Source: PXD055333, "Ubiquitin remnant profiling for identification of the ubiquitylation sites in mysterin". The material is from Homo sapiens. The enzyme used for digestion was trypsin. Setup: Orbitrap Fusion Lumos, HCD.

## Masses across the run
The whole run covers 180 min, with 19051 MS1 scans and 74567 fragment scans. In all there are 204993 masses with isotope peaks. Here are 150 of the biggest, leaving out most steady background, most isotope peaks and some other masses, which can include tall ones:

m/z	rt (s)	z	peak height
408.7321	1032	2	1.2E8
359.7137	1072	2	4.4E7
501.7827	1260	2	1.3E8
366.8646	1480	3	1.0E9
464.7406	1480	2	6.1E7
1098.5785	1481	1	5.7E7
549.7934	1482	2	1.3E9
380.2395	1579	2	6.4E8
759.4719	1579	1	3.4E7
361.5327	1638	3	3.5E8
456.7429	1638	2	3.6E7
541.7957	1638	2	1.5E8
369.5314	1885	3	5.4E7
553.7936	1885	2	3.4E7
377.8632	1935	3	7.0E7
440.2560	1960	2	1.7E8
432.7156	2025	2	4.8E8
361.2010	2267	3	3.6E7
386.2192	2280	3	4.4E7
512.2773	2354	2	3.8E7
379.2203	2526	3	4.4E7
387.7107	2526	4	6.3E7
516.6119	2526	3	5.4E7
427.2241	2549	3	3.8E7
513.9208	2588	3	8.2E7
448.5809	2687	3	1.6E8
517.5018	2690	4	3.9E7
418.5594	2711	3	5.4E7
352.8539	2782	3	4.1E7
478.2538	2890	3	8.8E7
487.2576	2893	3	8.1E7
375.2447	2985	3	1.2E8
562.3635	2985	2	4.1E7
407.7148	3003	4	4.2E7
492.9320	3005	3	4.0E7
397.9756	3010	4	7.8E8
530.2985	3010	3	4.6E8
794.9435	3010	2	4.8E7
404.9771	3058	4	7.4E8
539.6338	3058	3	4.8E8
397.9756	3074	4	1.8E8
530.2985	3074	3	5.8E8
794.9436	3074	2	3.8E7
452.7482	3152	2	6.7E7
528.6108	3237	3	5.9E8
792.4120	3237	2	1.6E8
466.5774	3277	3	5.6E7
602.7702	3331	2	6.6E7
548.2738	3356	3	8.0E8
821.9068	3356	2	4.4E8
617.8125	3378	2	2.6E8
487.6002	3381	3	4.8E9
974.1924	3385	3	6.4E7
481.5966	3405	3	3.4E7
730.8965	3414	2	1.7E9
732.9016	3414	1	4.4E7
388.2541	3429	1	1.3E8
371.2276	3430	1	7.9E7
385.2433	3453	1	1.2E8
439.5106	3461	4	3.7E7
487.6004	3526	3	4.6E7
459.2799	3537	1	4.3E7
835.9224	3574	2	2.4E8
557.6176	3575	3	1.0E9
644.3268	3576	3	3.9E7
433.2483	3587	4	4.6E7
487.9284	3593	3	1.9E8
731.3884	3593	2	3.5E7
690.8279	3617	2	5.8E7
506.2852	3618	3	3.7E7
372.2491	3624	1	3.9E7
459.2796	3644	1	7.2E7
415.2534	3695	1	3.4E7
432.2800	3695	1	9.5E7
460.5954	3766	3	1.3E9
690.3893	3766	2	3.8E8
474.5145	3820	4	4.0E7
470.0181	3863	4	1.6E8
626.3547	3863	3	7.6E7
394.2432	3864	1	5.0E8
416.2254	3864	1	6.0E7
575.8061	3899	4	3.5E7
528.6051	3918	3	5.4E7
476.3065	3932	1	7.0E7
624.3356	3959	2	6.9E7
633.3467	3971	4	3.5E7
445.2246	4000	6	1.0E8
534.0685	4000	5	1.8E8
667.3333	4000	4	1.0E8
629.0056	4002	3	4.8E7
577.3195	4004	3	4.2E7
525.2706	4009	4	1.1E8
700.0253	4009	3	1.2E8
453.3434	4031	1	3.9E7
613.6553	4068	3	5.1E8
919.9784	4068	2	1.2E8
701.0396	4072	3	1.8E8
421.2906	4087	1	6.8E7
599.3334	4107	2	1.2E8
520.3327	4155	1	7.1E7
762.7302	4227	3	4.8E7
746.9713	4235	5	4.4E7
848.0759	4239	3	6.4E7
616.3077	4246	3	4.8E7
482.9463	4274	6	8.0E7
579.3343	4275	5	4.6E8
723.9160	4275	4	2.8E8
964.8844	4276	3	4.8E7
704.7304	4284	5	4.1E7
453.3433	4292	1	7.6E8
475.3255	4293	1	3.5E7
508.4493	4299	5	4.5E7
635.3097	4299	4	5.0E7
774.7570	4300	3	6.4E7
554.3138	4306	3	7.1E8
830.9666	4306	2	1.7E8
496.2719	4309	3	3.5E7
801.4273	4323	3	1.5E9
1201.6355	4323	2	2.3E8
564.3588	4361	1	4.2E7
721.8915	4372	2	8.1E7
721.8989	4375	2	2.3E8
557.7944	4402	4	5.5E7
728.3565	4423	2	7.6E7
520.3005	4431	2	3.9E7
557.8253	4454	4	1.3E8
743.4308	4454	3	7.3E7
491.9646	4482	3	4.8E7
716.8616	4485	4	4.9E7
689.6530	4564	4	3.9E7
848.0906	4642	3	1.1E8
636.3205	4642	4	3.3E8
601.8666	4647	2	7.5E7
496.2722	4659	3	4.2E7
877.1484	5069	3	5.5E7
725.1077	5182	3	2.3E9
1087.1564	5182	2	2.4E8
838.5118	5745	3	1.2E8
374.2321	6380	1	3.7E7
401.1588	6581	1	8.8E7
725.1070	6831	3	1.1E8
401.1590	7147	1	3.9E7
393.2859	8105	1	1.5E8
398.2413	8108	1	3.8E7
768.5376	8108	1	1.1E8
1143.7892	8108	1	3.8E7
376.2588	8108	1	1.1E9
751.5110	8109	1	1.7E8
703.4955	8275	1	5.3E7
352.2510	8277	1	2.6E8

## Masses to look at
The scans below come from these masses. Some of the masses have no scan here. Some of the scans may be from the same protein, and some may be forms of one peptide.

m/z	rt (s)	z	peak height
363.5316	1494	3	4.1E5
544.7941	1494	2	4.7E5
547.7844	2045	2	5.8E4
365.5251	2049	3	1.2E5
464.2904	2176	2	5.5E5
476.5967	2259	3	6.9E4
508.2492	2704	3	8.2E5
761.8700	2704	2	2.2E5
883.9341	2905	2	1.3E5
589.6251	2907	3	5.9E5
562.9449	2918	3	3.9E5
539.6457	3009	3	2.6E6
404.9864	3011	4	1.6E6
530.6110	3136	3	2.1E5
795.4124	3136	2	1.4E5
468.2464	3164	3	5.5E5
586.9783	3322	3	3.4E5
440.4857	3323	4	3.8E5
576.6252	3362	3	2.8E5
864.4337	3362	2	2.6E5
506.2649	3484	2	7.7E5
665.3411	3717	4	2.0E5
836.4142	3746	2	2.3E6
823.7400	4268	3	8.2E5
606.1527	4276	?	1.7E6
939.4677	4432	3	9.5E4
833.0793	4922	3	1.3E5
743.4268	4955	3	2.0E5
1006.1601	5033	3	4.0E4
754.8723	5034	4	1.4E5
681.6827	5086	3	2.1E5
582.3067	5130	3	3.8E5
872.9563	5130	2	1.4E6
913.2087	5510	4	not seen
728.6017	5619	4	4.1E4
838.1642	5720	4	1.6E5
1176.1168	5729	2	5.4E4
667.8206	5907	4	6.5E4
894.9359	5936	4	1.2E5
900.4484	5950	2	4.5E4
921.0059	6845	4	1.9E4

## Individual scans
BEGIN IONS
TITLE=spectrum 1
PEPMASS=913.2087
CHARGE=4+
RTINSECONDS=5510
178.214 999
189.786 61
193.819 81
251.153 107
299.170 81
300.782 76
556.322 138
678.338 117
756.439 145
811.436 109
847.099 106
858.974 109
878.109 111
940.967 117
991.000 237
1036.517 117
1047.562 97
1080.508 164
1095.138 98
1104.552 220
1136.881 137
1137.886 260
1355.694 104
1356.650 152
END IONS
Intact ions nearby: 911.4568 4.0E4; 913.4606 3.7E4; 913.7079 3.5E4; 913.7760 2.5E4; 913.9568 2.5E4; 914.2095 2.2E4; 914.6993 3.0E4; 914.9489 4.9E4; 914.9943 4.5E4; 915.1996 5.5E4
Leading candidate: SVTQK[GG]HIQ[Deamidated]EWGPFDLVIGGSPC[Carbamidomethyl]NDLSIVNPAR (prob. 15%) / SVTQ[Deamidated]K[GG]HIQEWGPFDLVIGGSPC[Carbamidomethyl]NDLSIVNPAR (prob. 15%) / SVTQK[GG]HIQEWGPFDLVIGGSPC[Carbamidomethyl]N[Deamidated]DLSIVNPAR (prob. 15%) / SVTQK[GG]HIQEWGPFDLVIGGSPC[Carbamidomethyl]NDLSIVNPAR isolated at M+1 (prob. 10%)
The 1 Da shift has two readings: isotope or deamidation.
Interpreted peaks for the first candidate: 556.322 = y5, 678.338 = y12++, 756.439 = y7, 991.000 = b16++, 1104.552 = b19++, 1355.694 = y12

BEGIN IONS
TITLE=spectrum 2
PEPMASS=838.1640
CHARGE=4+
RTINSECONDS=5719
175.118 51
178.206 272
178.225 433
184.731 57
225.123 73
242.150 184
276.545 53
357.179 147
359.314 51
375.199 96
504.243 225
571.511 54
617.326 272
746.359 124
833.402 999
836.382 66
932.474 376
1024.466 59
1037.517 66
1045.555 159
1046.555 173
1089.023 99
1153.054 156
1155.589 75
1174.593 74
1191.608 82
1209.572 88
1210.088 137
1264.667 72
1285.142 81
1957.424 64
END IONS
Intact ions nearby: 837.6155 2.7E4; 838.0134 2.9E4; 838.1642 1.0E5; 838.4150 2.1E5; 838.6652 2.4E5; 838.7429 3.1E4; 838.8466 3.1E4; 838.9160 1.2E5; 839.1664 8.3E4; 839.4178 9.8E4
Leading candidate: LQDFYDSTAGK[GG]FNHPEIVQLVSELEAER (prob. 90%)
Interpreted peaks: 175.118 = y1, 225.123 = b2-NH3, 242.150 = b2, 357.179 = b3, 375.199 = y3, 504.243 = b4, 617.326 = y5, 746.359 = y6, 833.402 = y7, 932.474 = y8, 1045.555 = y9, 1046.555 = y9 isotope, 1089.023 = b18++, 1153.054 = b19++, 1155.589 = y10-H2O, 1209.572 = b20++

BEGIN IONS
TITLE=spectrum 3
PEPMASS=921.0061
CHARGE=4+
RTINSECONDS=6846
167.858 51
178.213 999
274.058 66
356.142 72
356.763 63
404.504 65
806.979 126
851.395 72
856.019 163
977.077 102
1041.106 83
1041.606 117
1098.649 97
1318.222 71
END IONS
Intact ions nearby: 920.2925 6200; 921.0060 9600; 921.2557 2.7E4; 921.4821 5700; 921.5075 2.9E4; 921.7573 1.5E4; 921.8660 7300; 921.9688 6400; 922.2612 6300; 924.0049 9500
Leading candidate: FDDIAGQDLAK[GG]QALQEIVILPSLRPELFTGLR (prob. 60%)
Interpreted peaks: 856.019 = y15++, 977.077 = y17++, 1041.106 = y18++, 1041.606 = y18++ isotope

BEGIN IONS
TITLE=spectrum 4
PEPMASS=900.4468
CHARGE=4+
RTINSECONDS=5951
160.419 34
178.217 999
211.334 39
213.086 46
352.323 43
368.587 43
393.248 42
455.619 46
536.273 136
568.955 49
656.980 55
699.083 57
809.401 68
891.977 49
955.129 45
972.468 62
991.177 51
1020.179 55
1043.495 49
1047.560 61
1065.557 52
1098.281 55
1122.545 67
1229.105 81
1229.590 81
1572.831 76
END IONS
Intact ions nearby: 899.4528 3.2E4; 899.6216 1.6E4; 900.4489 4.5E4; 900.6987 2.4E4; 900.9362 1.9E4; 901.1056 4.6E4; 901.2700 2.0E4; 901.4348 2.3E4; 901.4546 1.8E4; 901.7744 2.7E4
Leading candidate: TFGETHPFTK[GG]LVVDLTDIDPDVAYSSVPYEK isolated at M+1 (prob. 60%)
Interpreted peaks: 536.273 = y4, 809.401 = y7, 972.468 = y8, 1043.495 = y9, 1122.545 = b19++

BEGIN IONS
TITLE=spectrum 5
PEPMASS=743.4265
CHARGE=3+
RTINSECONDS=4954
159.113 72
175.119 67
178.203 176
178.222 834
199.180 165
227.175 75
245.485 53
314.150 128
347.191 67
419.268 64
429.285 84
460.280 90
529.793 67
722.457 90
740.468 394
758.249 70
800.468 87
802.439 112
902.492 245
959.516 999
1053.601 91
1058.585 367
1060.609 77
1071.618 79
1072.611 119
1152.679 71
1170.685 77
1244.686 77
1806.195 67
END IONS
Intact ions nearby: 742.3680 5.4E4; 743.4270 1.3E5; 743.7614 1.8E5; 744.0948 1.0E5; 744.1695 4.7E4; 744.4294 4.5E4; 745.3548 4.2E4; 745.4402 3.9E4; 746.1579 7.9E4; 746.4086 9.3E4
Leading candidate: LLK[GG]ASIPFSVVGSNQLIEAK (prob. 99%)
Interpreted peaks: 199.180 = a2, 227.175 = b2, 347.191 = y3, 419.268 = b7++, 460.280 = y4, 529.793 = y10++, 722.457 = b6-H2O, 740.468 = b6, 902.492 = y8, 959.516 = y9, 1053.601 = b9-H2O, 1058.585 = y10, 1071.618 = b9, 1152.679 = b10-H2O, 1170.685 = b10, 1244.686 = y12

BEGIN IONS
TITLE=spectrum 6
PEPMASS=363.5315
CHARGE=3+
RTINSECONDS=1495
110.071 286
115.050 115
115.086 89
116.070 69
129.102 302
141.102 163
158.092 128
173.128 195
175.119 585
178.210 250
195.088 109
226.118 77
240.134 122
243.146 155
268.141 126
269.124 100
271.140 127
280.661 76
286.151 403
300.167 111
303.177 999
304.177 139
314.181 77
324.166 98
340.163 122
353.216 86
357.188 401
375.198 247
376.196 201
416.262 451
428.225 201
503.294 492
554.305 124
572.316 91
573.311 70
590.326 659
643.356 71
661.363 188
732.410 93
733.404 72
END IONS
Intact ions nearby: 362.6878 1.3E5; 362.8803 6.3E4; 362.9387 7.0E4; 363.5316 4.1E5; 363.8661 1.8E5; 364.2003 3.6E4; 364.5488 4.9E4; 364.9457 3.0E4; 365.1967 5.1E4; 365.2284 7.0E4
Leading candidate: NK[GG]AASSIQR (prob. 99%)
Interpreted peaks: 158.092 = y1-NH3, 175.119 = y1, 243.146 = y4-H2O++, 286.151 = y2-NH3, 303.177 = y2, 314.181 = int. K[GG]A, 340.163 = b2-NH3, 357.188 = b2, 416.262 = y3, 428.225 = b3, 503.294 = y4, 572.316 = y5-H2O, 590.326 = y5, 643.356 = y6-H2O, 661.363 = y6

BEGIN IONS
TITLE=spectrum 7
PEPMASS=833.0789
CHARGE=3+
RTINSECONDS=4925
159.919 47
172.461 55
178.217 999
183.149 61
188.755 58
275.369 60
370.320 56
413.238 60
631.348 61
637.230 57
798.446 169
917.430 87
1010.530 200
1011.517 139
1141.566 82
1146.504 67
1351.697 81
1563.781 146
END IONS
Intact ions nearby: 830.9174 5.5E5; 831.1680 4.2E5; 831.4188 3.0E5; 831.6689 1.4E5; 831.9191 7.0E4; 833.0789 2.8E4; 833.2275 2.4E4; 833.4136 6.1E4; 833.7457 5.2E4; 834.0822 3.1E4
Leading candidate: ANASIC[Carbamidomethyl]FAVPDPLMPDPSK[GG]QPK (prob. 55%) / ANASIC[Carbamidomethyl]FAVPDPLMPDPSKQPK[GG] (prob. 5%)
These differ only in where the modification sits.
Interpreted peaks for the first candidate: 798.446 = y6, 1010.530 = y8, 1141.566 = y9, 1351.697 = y11, 1563.781 = y13

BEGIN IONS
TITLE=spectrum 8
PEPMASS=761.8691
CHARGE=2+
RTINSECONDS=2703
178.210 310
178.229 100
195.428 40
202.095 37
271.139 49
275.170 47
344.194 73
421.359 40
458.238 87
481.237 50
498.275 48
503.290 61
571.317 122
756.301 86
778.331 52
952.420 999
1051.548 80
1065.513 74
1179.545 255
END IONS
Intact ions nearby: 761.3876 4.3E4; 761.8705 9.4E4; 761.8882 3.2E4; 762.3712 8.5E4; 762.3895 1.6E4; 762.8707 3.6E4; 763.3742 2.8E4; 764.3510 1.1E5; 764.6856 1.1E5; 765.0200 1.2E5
Leading candidate: TK[GG]NIPVYEC[Carbamidomethyl]ER (prob. 90%)
Interpreted peaks: 344.194 = b2, 458.238 = b3, 571.317 = b4, 756.301 = y5, 952.420 = y7, 1065.513 = y8, 1179.545 = y9

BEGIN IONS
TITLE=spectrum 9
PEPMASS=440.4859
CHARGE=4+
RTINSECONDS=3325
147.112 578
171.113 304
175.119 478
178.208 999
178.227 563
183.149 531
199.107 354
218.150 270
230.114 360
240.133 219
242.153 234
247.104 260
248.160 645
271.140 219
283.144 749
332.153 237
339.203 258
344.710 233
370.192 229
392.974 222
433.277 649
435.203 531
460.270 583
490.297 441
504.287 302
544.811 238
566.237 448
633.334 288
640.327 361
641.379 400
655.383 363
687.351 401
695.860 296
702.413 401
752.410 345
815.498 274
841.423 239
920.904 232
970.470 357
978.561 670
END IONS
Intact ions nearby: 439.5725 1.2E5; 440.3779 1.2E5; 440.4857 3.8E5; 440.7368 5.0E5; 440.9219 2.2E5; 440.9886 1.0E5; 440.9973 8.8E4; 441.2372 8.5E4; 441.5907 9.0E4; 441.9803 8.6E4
Leading candidate: TPIQVLHEYGMK[GG]TK (prob. 90%)
Interpreted peaks: 147.112 = y1, 171.113 = a2, 199.107 = b2, 248.160 = y2, 490.297 = y3, 841.423 = y6, 970.470 = y7

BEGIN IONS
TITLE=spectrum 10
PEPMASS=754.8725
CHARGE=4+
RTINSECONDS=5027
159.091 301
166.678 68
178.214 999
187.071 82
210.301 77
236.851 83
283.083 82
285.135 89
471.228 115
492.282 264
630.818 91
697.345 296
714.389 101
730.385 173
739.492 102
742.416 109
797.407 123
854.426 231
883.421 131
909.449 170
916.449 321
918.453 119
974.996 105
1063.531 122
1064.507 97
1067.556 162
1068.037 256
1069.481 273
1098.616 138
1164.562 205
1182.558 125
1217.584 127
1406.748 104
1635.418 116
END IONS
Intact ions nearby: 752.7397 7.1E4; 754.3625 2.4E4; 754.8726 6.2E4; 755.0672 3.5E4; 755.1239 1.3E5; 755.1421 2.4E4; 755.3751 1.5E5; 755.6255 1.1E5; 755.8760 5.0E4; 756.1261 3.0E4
Leading candidate: HFNALGGWGELQNSVK[GG]TFGETHPFTK (prob. 90%)
Interpreted peaks: 159.091 = imm W, 187.071 = int. GE, 285.135 = b2, 492.282 = y4, 697.345 = b7, 730.385 = y6, 883.421 = b8, 909.449 = y15-NH3++, 916.449 = y8, 918.453 = b16-NH3++, 1063.531 = y9, 1069.481 = b10, 1164.562 = y10, 1182.558 = b11, 1217.584 = y21++

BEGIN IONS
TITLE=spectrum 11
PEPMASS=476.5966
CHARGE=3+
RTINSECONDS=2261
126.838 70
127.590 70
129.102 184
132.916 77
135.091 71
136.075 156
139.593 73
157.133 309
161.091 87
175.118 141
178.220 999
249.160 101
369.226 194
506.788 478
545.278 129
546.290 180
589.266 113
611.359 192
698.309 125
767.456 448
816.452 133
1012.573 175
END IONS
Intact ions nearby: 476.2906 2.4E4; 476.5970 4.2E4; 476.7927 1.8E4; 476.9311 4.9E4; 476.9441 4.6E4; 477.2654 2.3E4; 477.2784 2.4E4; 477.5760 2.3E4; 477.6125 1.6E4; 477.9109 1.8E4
Leading candidate: unassigned

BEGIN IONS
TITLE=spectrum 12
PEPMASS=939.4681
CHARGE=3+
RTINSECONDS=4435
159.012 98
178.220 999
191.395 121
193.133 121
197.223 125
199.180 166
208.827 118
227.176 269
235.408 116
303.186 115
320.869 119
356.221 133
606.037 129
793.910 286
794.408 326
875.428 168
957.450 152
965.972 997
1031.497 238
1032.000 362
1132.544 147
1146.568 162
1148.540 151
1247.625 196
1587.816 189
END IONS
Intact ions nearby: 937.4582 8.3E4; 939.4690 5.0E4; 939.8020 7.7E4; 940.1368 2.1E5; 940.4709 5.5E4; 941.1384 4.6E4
Leading candidate: LLEAQSLMPC[Carbamidomethyl]SPK[GG]TTAVEDTVQAGR (prob. 90%)
Interpreted peaks: 199.180 = a2, 227.176 = b2, 356.221 = b3, 793.910 = y14++, 794.408 = y14++ isotope, 875.428 = y8, 957.450 = y9-NH3, 965.972 = y17++, 1031.497 = y18++, 1032.000 = y18++ isotope, 1146.568 = y11, 1247.625 = y12

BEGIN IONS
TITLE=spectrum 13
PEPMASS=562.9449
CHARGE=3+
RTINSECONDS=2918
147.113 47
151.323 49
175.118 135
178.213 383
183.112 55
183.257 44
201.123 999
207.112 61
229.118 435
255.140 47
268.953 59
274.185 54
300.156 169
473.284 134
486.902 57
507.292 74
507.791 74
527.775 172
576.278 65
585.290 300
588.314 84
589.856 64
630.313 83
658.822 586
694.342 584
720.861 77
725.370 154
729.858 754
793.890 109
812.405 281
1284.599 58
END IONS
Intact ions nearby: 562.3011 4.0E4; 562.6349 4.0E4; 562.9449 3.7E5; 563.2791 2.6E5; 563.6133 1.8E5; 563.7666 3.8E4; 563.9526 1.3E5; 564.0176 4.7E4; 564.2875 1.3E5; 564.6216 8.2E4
Leading candidate: DLAAFDK[GG]SHDQAVR (prob. 99%)
Interpreted peaks: 175.118 = y1, 201.123 = a2, 229.118 = b2, 274.185 = y2, 300.156 = b3, 473.284 = y4, 527.775 = y8++, 576.278 = y9-H2O++, 585.290 = y9++, 588.314 = y5, 658.822 = y10++, 694.342 = y11++, 720.861 = y12-H2O++, 725.370 = y6, 729.858 = y12++, 812.405 = y7

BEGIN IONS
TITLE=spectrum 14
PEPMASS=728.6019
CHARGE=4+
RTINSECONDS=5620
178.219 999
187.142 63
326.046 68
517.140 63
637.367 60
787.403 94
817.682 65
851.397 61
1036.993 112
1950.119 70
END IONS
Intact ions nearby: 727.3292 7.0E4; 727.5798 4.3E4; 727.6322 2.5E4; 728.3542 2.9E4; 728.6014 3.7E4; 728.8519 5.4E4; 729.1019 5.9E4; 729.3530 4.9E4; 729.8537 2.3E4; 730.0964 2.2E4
Leading candidate: FSYKSITTDDWK[GG]DFLYSYFKDK (prob. 30%) / FSYK[GG]SITTDDWKDFLYSYFKDK (prob. 30%)
These differ only in where the modification sits.
Interpreted peaks for the first candidate: 787.403 = y6, 851.397 = b13++

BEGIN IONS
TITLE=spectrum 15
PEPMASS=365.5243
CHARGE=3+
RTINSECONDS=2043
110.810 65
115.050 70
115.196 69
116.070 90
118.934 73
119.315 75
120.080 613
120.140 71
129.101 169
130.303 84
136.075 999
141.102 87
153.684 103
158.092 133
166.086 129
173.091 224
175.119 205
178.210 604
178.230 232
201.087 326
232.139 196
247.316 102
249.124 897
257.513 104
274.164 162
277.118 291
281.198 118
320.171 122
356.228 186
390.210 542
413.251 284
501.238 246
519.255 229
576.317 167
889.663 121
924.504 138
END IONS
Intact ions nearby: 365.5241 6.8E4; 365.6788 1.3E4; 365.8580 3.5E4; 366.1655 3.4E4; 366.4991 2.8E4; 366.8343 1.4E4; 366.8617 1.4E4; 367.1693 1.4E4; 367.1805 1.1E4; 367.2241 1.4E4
Leading candidate: K[GG]GLYEGTGR (prob. 98%)
Interpreted peaks: 136.075 = imm Y, 158.092 = y1-NH3, 175.119 = y1, 232.139 = y2, 390.210 = y4, 413.251 = b3, 501.238 = y5-H2O, 519.255 = y5, 576.317 = b4

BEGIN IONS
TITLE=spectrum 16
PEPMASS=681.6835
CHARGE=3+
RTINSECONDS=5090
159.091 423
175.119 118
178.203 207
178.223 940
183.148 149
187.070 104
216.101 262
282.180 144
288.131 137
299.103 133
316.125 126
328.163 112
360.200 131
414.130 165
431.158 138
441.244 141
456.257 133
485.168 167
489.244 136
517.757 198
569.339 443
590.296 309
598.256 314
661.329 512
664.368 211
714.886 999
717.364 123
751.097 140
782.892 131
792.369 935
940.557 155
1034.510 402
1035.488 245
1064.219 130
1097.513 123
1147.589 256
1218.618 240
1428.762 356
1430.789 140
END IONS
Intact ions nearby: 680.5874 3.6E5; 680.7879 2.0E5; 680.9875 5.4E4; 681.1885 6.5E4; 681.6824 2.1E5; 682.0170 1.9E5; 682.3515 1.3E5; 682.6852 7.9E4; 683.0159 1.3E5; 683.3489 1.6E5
Leading candidate: WEDAIPLALK[GG]MATEQGR (prob. 99%)
Interpreted peaks: 159.091 = imm W, 175.119 = y1, 187.070 = int. DA, 282.180 = int. AIP, 288.131 = a2, 360.200 = y3, 431.158 = b3, 489.244 = y4, 517.757 = y8++, 590.296 = y5, 661.329 = y6, 714.886 = y12++, 792.369 = y7, 1034.510 = y8, 1147.589 = y9, 1218.618 = y10, 1428.762 = y12

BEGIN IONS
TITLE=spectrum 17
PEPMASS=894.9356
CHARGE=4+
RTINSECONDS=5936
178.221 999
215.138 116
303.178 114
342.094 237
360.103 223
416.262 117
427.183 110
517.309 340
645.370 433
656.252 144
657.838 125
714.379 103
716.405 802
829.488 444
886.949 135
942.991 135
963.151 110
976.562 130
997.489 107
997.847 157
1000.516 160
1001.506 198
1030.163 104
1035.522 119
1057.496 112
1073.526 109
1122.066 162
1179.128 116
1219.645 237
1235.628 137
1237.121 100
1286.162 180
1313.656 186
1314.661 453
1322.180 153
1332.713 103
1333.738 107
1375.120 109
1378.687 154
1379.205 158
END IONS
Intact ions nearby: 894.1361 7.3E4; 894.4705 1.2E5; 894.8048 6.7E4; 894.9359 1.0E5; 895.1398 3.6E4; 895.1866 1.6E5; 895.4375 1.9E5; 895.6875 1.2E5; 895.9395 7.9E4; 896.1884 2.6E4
Leading candidate: EDDLNSFNATDLK[GG]DLSSHQLNEFLAQTLQR (prob. 99%)
Interpreted peaks: 215.138 = int. TL, 303.178 = y2, 342.094 = b3-H2O, 360.103 = b3, 416.262 = y3, 517.309 = y4, 645.370 = y5, 656.252 = b6-H2O, 716.405 = y6, 829.488 = y7, 942.991 = y16++, 976.562 = y8, 997.489 = y25+++, 1000.516 = y17++, 1035.522 = y26+++, 1219.645 = y10, 1235.628 = y20++, 1286.162 = y21++, 1332.713 = y11, 1378.687 = y23++

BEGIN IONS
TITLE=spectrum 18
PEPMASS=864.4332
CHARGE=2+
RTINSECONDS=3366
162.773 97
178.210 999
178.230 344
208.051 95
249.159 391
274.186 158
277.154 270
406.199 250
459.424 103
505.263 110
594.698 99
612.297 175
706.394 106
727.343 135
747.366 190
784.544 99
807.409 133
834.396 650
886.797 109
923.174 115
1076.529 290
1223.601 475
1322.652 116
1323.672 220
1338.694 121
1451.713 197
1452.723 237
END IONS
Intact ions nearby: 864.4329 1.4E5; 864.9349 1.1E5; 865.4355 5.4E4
Leading candidate: YIEVFK[GG]SSQEEVR (prob. 99%)
Interpreted peaks: 249.159 = a2, 274.186 = y2, 277.154 = b2, 406.199 = b3, 505.263 = b4, 612.297 = y9++, 747.366 = y6, 834.396 = y7, 1076.529 = y8, 1223.601 = y9, 1322.652 = y10, 1451.713 = y11, 1452.723 = y11 isotope

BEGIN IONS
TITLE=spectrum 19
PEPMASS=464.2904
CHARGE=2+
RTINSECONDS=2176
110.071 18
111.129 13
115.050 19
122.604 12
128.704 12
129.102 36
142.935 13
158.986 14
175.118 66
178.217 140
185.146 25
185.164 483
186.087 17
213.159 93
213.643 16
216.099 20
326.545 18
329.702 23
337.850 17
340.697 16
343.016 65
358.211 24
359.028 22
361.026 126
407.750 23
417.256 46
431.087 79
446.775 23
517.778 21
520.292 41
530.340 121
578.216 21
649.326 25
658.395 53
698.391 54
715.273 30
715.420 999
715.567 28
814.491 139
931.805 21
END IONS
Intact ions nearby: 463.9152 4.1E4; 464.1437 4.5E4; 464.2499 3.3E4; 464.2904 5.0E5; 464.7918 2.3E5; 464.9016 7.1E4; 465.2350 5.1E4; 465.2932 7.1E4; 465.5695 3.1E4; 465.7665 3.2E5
Leading candidate: LVGQLK[GG]R (prob. 99%)
Interpreted peaks: 175.118 = y1, 185.164 = a2, 186.087 = int. GQ, 213.159 = b2, 329.702 = y4++, 358.211 = y5++, 407.750 = y6++, 417.256 = y2, 530.340 = y3, 658.395 = y4, 698.391 = y5-NH3, 715.420 = y5, 814.491 = y6

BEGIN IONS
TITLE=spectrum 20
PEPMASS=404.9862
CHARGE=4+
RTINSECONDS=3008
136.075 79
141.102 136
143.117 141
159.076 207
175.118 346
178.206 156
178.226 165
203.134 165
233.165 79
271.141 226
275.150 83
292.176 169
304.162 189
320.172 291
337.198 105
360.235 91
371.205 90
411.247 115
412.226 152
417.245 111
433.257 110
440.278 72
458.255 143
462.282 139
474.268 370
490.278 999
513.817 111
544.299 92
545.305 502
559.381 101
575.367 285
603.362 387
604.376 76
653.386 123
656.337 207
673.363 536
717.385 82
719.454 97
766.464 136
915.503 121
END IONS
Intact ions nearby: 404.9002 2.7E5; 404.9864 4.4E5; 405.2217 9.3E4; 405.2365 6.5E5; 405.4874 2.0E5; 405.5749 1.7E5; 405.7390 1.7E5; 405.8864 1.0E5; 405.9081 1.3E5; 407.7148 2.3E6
Leading candidate: RYIGIVK[GG]QAGLER (prob. 99%)
Interpreted peaks: 136.075 = imm Y, 175.118 = y1, 292.176 = a2, 304.162 = y2, 320.172 = b2, 371.205 = int. K[GG]Q, 417.245 = y3, 433.257 = b3, 458.255 = y7++, 462.282 = a4, 474.268 = y4, 490.278 = b4, 545.305 = y5, 575.367 = a5, 603.362 = b5, 656.337 = y6-NH3, 673.363 = y6, 915.503 = y7

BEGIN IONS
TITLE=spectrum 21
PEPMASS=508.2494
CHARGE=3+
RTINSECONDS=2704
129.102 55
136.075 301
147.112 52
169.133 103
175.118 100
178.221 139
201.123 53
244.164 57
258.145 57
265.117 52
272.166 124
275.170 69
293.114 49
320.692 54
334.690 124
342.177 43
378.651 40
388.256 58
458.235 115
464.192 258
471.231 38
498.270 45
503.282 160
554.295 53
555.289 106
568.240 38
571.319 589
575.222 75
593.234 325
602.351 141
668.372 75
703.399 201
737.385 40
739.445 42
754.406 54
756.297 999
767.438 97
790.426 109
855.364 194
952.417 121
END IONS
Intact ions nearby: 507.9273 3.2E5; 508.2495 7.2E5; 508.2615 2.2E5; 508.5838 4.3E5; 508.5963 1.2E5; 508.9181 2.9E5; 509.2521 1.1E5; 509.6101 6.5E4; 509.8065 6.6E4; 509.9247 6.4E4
Same neutral mass as scan 8, at another charge and at about the same time. Shared peaks include scan 8's b3, b4, y5 and y7.
Leading candidate: TK[GG]NIPVYEC[Carbamidomethyl]ER (prob. 99%)
Interpreted peaks: 136.075 = imm Y, 175.118 = y1, 265.117 = int. YE-CO, 293.114 = int. YE, 334.690 = b5++, 378.651 = y5++, 458.235 = b3, 464.192 = y3, 554.295 = b4-NH3, 571.319 = b4, 575.222 = y4-H2O, 593.234 = y4, 668.372 = b5, 739.445 = a6, 756.297 = y5, 767.438 = b6, 855.364 = y6, 952.417 = y7

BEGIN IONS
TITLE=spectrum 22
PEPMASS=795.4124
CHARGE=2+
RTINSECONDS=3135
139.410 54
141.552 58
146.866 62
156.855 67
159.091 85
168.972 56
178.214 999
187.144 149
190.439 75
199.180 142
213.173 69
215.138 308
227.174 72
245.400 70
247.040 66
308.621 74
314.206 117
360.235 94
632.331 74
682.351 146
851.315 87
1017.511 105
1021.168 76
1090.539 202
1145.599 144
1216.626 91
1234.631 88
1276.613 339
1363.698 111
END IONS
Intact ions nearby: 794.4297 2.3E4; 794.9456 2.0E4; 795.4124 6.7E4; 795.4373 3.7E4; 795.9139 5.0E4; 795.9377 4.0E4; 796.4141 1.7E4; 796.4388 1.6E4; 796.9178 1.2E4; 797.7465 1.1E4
Leading candidate: TLVWSEK[GG]EQVEK (prob. 85%) / TLVWSEKEQVEK[GG] (prob. 5%)
These differ only in where the modification sits.
Interpreted peaks for the first candidate: 159.091 = imm W, 187.144 = a2, 215.138 = b2, 314.206 = b3, 1090.539 = y8, 1276.613 = y9

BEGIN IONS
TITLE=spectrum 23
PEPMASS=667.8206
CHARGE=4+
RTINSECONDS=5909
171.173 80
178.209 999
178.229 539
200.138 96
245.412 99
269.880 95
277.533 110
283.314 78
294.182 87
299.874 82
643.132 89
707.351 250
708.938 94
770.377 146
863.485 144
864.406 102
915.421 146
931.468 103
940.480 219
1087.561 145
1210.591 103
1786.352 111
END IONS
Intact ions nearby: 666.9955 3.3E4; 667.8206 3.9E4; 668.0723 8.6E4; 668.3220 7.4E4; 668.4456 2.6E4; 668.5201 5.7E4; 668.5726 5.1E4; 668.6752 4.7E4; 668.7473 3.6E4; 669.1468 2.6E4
Leading candidate: FSYK[GG]SITTDDWKDFLYSYFK (prob. 50%) / FSYKSITTDDWK[GG]DFLYSYFK (prob. 10%)
These differ only in where the modification sits.
Interpreted peaks for the first candidate: 294.182 = y2, 707.351 = y5, 864.406 = y13++, 1210.591 = y9

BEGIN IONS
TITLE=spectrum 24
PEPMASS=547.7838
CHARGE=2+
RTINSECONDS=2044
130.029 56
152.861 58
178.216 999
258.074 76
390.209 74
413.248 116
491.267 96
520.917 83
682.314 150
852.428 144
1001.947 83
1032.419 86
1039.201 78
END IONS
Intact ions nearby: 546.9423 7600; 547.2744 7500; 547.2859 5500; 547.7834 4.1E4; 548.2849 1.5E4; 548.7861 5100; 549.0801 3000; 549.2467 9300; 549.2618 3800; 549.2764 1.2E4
Leading candidate: K[GG]GLYEGTGR (prob. 90%)
Interpreted peaks: 390.209 = y4, 413.248 = b3, 682.314 = y6, 852.428 = y8

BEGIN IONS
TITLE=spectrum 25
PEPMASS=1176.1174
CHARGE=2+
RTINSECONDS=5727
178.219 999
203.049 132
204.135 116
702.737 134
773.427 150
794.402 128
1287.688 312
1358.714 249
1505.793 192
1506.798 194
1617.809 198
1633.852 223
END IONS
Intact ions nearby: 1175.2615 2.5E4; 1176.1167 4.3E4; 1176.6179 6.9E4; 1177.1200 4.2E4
Leading candidate: ITGEAFVQFASQELAEK[GG]ALGK (prob. 90%)
Interpreted peaks: 204.135 = y2, 1287.688 = y11, 1358.714 = y12, 1505.793 = y13, 1506.798 = y13 isotope, 1633.852 = y14

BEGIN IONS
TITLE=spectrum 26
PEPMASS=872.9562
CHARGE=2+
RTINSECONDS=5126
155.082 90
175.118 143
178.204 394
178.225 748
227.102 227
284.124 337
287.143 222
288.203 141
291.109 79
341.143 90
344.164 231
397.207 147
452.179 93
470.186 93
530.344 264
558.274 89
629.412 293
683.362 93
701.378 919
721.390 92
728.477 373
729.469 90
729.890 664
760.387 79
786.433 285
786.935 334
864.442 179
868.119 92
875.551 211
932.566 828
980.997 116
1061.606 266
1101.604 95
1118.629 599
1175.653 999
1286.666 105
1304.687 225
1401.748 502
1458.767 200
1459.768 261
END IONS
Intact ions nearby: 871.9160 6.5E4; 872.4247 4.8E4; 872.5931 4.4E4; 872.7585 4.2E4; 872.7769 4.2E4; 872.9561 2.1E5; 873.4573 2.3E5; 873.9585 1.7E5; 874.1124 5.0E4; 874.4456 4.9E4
Leading candidate: [Acetyl]-MLGPEGGEGFVVK[GG]LR (prob. 99%)
Interpreted peaks: 155.082 = int. GP, 175.118 = y1, 227.102 = int. PE, 284.124 = int. GPE, 287.143 = b2, 288.203 = y2, 341.143 = int. GPEG, 344.164 = b3, 397.207 = int. LGPE, 470.186 = int. PEGGE, 530.344 = y3, 629.412 = y4, 701.378 = y12++, 728.477 = y5, 729.890 = y13++, 786.433 = y14++, 786.935 = y14++ isotope, 864.442 = precursor-NH3++, 875.551 = y6, 932.566 = y7, 1061.606 = y8, 1101.604 = y9-NH3, 1118.629 = y9, 1175.653 = y10, 1304.687 = y11, 1401.748 = y12, 1458.767 = y13, 1459.768 = y13 isotope

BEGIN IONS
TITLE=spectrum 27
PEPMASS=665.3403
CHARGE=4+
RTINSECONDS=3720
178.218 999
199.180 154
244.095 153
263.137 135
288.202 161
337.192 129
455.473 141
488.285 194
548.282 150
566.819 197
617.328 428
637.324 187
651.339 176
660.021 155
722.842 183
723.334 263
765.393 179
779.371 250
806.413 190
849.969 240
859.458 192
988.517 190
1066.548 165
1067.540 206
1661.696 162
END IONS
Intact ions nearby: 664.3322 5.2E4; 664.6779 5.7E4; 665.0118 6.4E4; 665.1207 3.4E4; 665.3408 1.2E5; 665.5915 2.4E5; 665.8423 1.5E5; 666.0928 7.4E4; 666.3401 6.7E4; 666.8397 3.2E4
Leading candidate: KVENEDMNKDQILLEK[GG]EAELR (prob. 90%)
Interpreted peaks: 288.202 = y2, 488.285 = y4, 617.328 = y5, 722.842 = b12++, 779.371 = b13++, 849.969 = y13++, 859.458 = y6, 988.517 = y7

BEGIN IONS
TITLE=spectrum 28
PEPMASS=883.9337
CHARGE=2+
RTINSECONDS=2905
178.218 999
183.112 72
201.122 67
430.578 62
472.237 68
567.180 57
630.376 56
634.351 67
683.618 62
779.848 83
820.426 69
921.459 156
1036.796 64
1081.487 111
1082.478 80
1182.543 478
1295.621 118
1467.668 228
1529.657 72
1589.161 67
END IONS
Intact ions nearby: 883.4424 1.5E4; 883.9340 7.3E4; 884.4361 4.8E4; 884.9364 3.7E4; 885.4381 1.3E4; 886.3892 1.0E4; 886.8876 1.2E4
Leading candidate: VTVGDITC[Carbamidomethyl]TGEGTSK[GG]K (prob. 98%)
Interpreted peaks: 183.112 = b2-H2O, 201.122 = b2, 472.237 = b5, 634.351 = y5, 921.459 = y8, 1081.487 = y9, 1182.543 = y10, 1295.621 = y11, 1467.668 = y13

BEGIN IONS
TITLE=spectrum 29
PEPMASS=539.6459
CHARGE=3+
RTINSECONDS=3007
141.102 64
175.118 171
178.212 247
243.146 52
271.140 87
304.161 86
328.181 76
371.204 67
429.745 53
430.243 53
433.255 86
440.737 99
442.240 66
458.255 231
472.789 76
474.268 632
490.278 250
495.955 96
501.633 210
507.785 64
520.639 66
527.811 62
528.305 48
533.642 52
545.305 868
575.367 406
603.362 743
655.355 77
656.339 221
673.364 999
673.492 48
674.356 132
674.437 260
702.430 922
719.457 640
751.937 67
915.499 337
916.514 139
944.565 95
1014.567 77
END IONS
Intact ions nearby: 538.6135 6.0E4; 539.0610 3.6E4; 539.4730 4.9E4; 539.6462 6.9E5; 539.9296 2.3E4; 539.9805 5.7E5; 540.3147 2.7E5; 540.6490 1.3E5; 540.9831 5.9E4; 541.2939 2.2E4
Same neutral mass as scan 20, at another charge and at about the same time. Shared peaks include scan 20's b5, y1, y2, y4, y5, y6, y7 and y7++.
Leading candidate: RYIGIVK[GG]QAGLER (prob. 99%)
Interpreted peaks: 175.118 = y1, 304.161 = y2, 328.181 = y6-H2O++, 371.204 = int. K[GG]Q, 433.255 = b3, 442.240 = int. K[GG]QA, 458.255 = y7++, 472.789 = b7++, 474.268 = y4, 490.278 = b4, 507.785 = y8++, 527.811 = b8-H2O++, 528.305 = b8-NH3++, 533.642 = precursor-H2O+++, 545.305 = y5, 575.367 = a5, 603.362 = b5, 655.355 = y6-H2O, 656.339 = y6-NH3, 673.364 = y6, 674.437 = a6, 702.430 = b6, 915.499 = y7, 944.565 = b7, 1014.567 = y8

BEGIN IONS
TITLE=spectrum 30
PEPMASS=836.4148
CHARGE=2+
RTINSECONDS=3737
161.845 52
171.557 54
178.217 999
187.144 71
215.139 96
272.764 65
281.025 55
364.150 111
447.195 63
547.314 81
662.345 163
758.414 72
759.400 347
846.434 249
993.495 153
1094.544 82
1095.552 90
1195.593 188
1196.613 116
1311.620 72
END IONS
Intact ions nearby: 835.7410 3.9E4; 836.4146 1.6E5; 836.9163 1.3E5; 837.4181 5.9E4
Leading candidate: no confident match

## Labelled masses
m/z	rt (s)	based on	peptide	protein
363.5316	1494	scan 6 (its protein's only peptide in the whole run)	NK[GG]AASSIQR	ALG10 (or a close relative) (rests on one peptide)
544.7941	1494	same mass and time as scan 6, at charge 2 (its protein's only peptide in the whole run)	NK[GG]AASSIQR	ALG10 (or a close relative) (rests on one peptide)
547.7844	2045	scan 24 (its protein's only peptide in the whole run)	K[GG]GLYEGTGR	DNMT3A (or a close relative) (rests on one peptide)
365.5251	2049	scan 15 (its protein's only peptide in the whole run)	K[GG]GLYEGTGR	DNMT3A (or a close relative) (rests on one peptide)
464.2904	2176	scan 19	LVGQLK[GG]R	HDDC2
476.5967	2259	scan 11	unknown	-
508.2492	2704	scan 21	TK[GG]NIPVYEC[Carbamidomethyl]ER	PRKRA
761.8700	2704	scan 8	TK[GG]NIPVYEC[Carbamidomethyl]ER	PRKRA
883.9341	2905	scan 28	VTVGDITC[Carbamidomethyl]TGEGTSK[GG]K	PRKRA
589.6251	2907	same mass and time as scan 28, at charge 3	VTVGDITC[Carbamidomethyl]TGEGTSK[GG]K	PRKRA
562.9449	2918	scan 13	DLAAFDK[GG]SHDQAVR	LTA4H
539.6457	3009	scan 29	RYIGIVK[GG]QAGLER	HNRNPF
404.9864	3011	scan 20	RYIGIVK[GG]QAGLER	HNRNPF
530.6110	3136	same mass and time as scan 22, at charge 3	TLVWSEK[GG]EQVEK (site uncertain)	LTA4H
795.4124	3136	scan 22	TLVWSEK[GG]EQVEK (site uncertain)	LTA4H
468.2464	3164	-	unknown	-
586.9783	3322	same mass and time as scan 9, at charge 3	TPIQVLHEYGMK[GG]TK	PRKRA
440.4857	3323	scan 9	TPIQVLHEYGMK[GG]TK	PRKRA
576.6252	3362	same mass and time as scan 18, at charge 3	YIEVFK[GG]SSQEEVR	HNRNPF
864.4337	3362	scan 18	YIEVFK[GG]SSQEEVR	HNRNPF
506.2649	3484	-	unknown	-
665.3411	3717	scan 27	KVENEDMNKDQILLEK[GG]EAELR	SEPTIN2
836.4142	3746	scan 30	unknown	-
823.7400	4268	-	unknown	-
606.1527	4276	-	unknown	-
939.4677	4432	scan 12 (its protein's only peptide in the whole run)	LLEAQSLMPC[Carbamidomethyl]SPK[GG]TTAVEDTVQAGR	STIL (rests on one peptide)
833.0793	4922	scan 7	ANASIC[Carbamidomethyl]FAVPDPLMPDPSK[GG]QPK (uncertain)	PRKRA, if the peptide is right
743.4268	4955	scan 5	LLK[GG]ASIPFSVVGSNQLIEAK	SEPTIN2
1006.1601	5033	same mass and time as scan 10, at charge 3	HFNALGGWGELQNSVK[GG]TFGETHPFTK	LTA4H
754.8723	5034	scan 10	HFNALGGWGELQNSVK[GG]TFGETHPFTK	LTA4H
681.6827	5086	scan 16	WEDAIPLALK[GG]MATEQGR	LTA4H
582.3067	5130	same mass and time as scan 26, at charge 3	[Acetyl]-MLGPEGGEGFVVK[GG]LR	HNRNPF
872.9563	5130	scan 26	[Acetyl]-MLGPEGGEGFVVK[GG]LR	HNRNPF
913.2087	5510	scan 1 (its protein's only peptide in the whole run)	SVTQK[GG]HIQ[Deamidated]EWGPFDLVIGGSPC[Carbamidomethyl]NDLSIVNPAR (only a guess)	DNMT3A, if the peptide is right (rests on one peptide)
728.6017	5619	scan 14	FSYKSITTDDWK[GG]DFLYSYFKDK (only a guess)	LTA4H, if the peptide is right
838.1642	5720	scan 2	LQDFYDSTAGK[GG]FNHPEIVQLVSELEAER	HDDC2
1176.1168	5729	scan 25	ITGEAFVQFASQELAEK[GG]ALGK	HNRNPF
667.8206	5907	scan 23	FSYK[GG]SITTDDWKDFLYSYFK (only a guess)	LTA4H, if the peptide is right
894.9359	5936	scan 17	EDDLNSFNATDLK[GG]DLSSHQLNEFLAQTLQR	LTA4H
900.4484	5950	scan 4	TFGETHPFTK[GG]LVVDLTDIDPDVAYSSVPYEK isolated at M+1 (uncertain)	LTA4H, if the peptide is right
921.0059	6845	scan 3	FDDIAGQDLAK[GG]QALQEIVILPSLRPELFTGLR (uncertain)	SPAST, if the peptide is right

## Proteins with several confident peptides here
- Scans 2 and 19: 2 peptides of 5'-deoxynucleotidase HDDC2 (HDDC2, Q7Z4H3). These scans cover residues 23-29 and 164-191 of its 204 residues.
- Scans 5 and 27: 2 peptides of Septin-2 (SEPTIN2, Q15019). These scans cover residues 230-249 and 310-330 of its 361 residues.
- Scans 8, 9, 21 and 28: 3 peptides of Interferon-inducible double-stranded RNA-dependent protein kinase activator A (PRKRA, O75569). These scans cover residues 34-56 and 70-85 of its 313 residues. Scan 7 may belong here too.
- Scans 10, 13, 16, 17 and 22: 5 peptides of Leukotriene A-4 hydrolase (LTA4H, P09960). These scans cover residues 219-230, 340-365, 481-510, 548-564 and 574-587 of its 611 residues. Scans 4, 14 and 23 may belong here too.
- Scans 18, 20, 25, 26 and 29: 4 peptides of Heterogeneous nuclear ribonucleoprotein F (HNRNPF, P52597). These scans cover residues 2-16, 151-171, 180-192 and 218-230 of its 415 residues.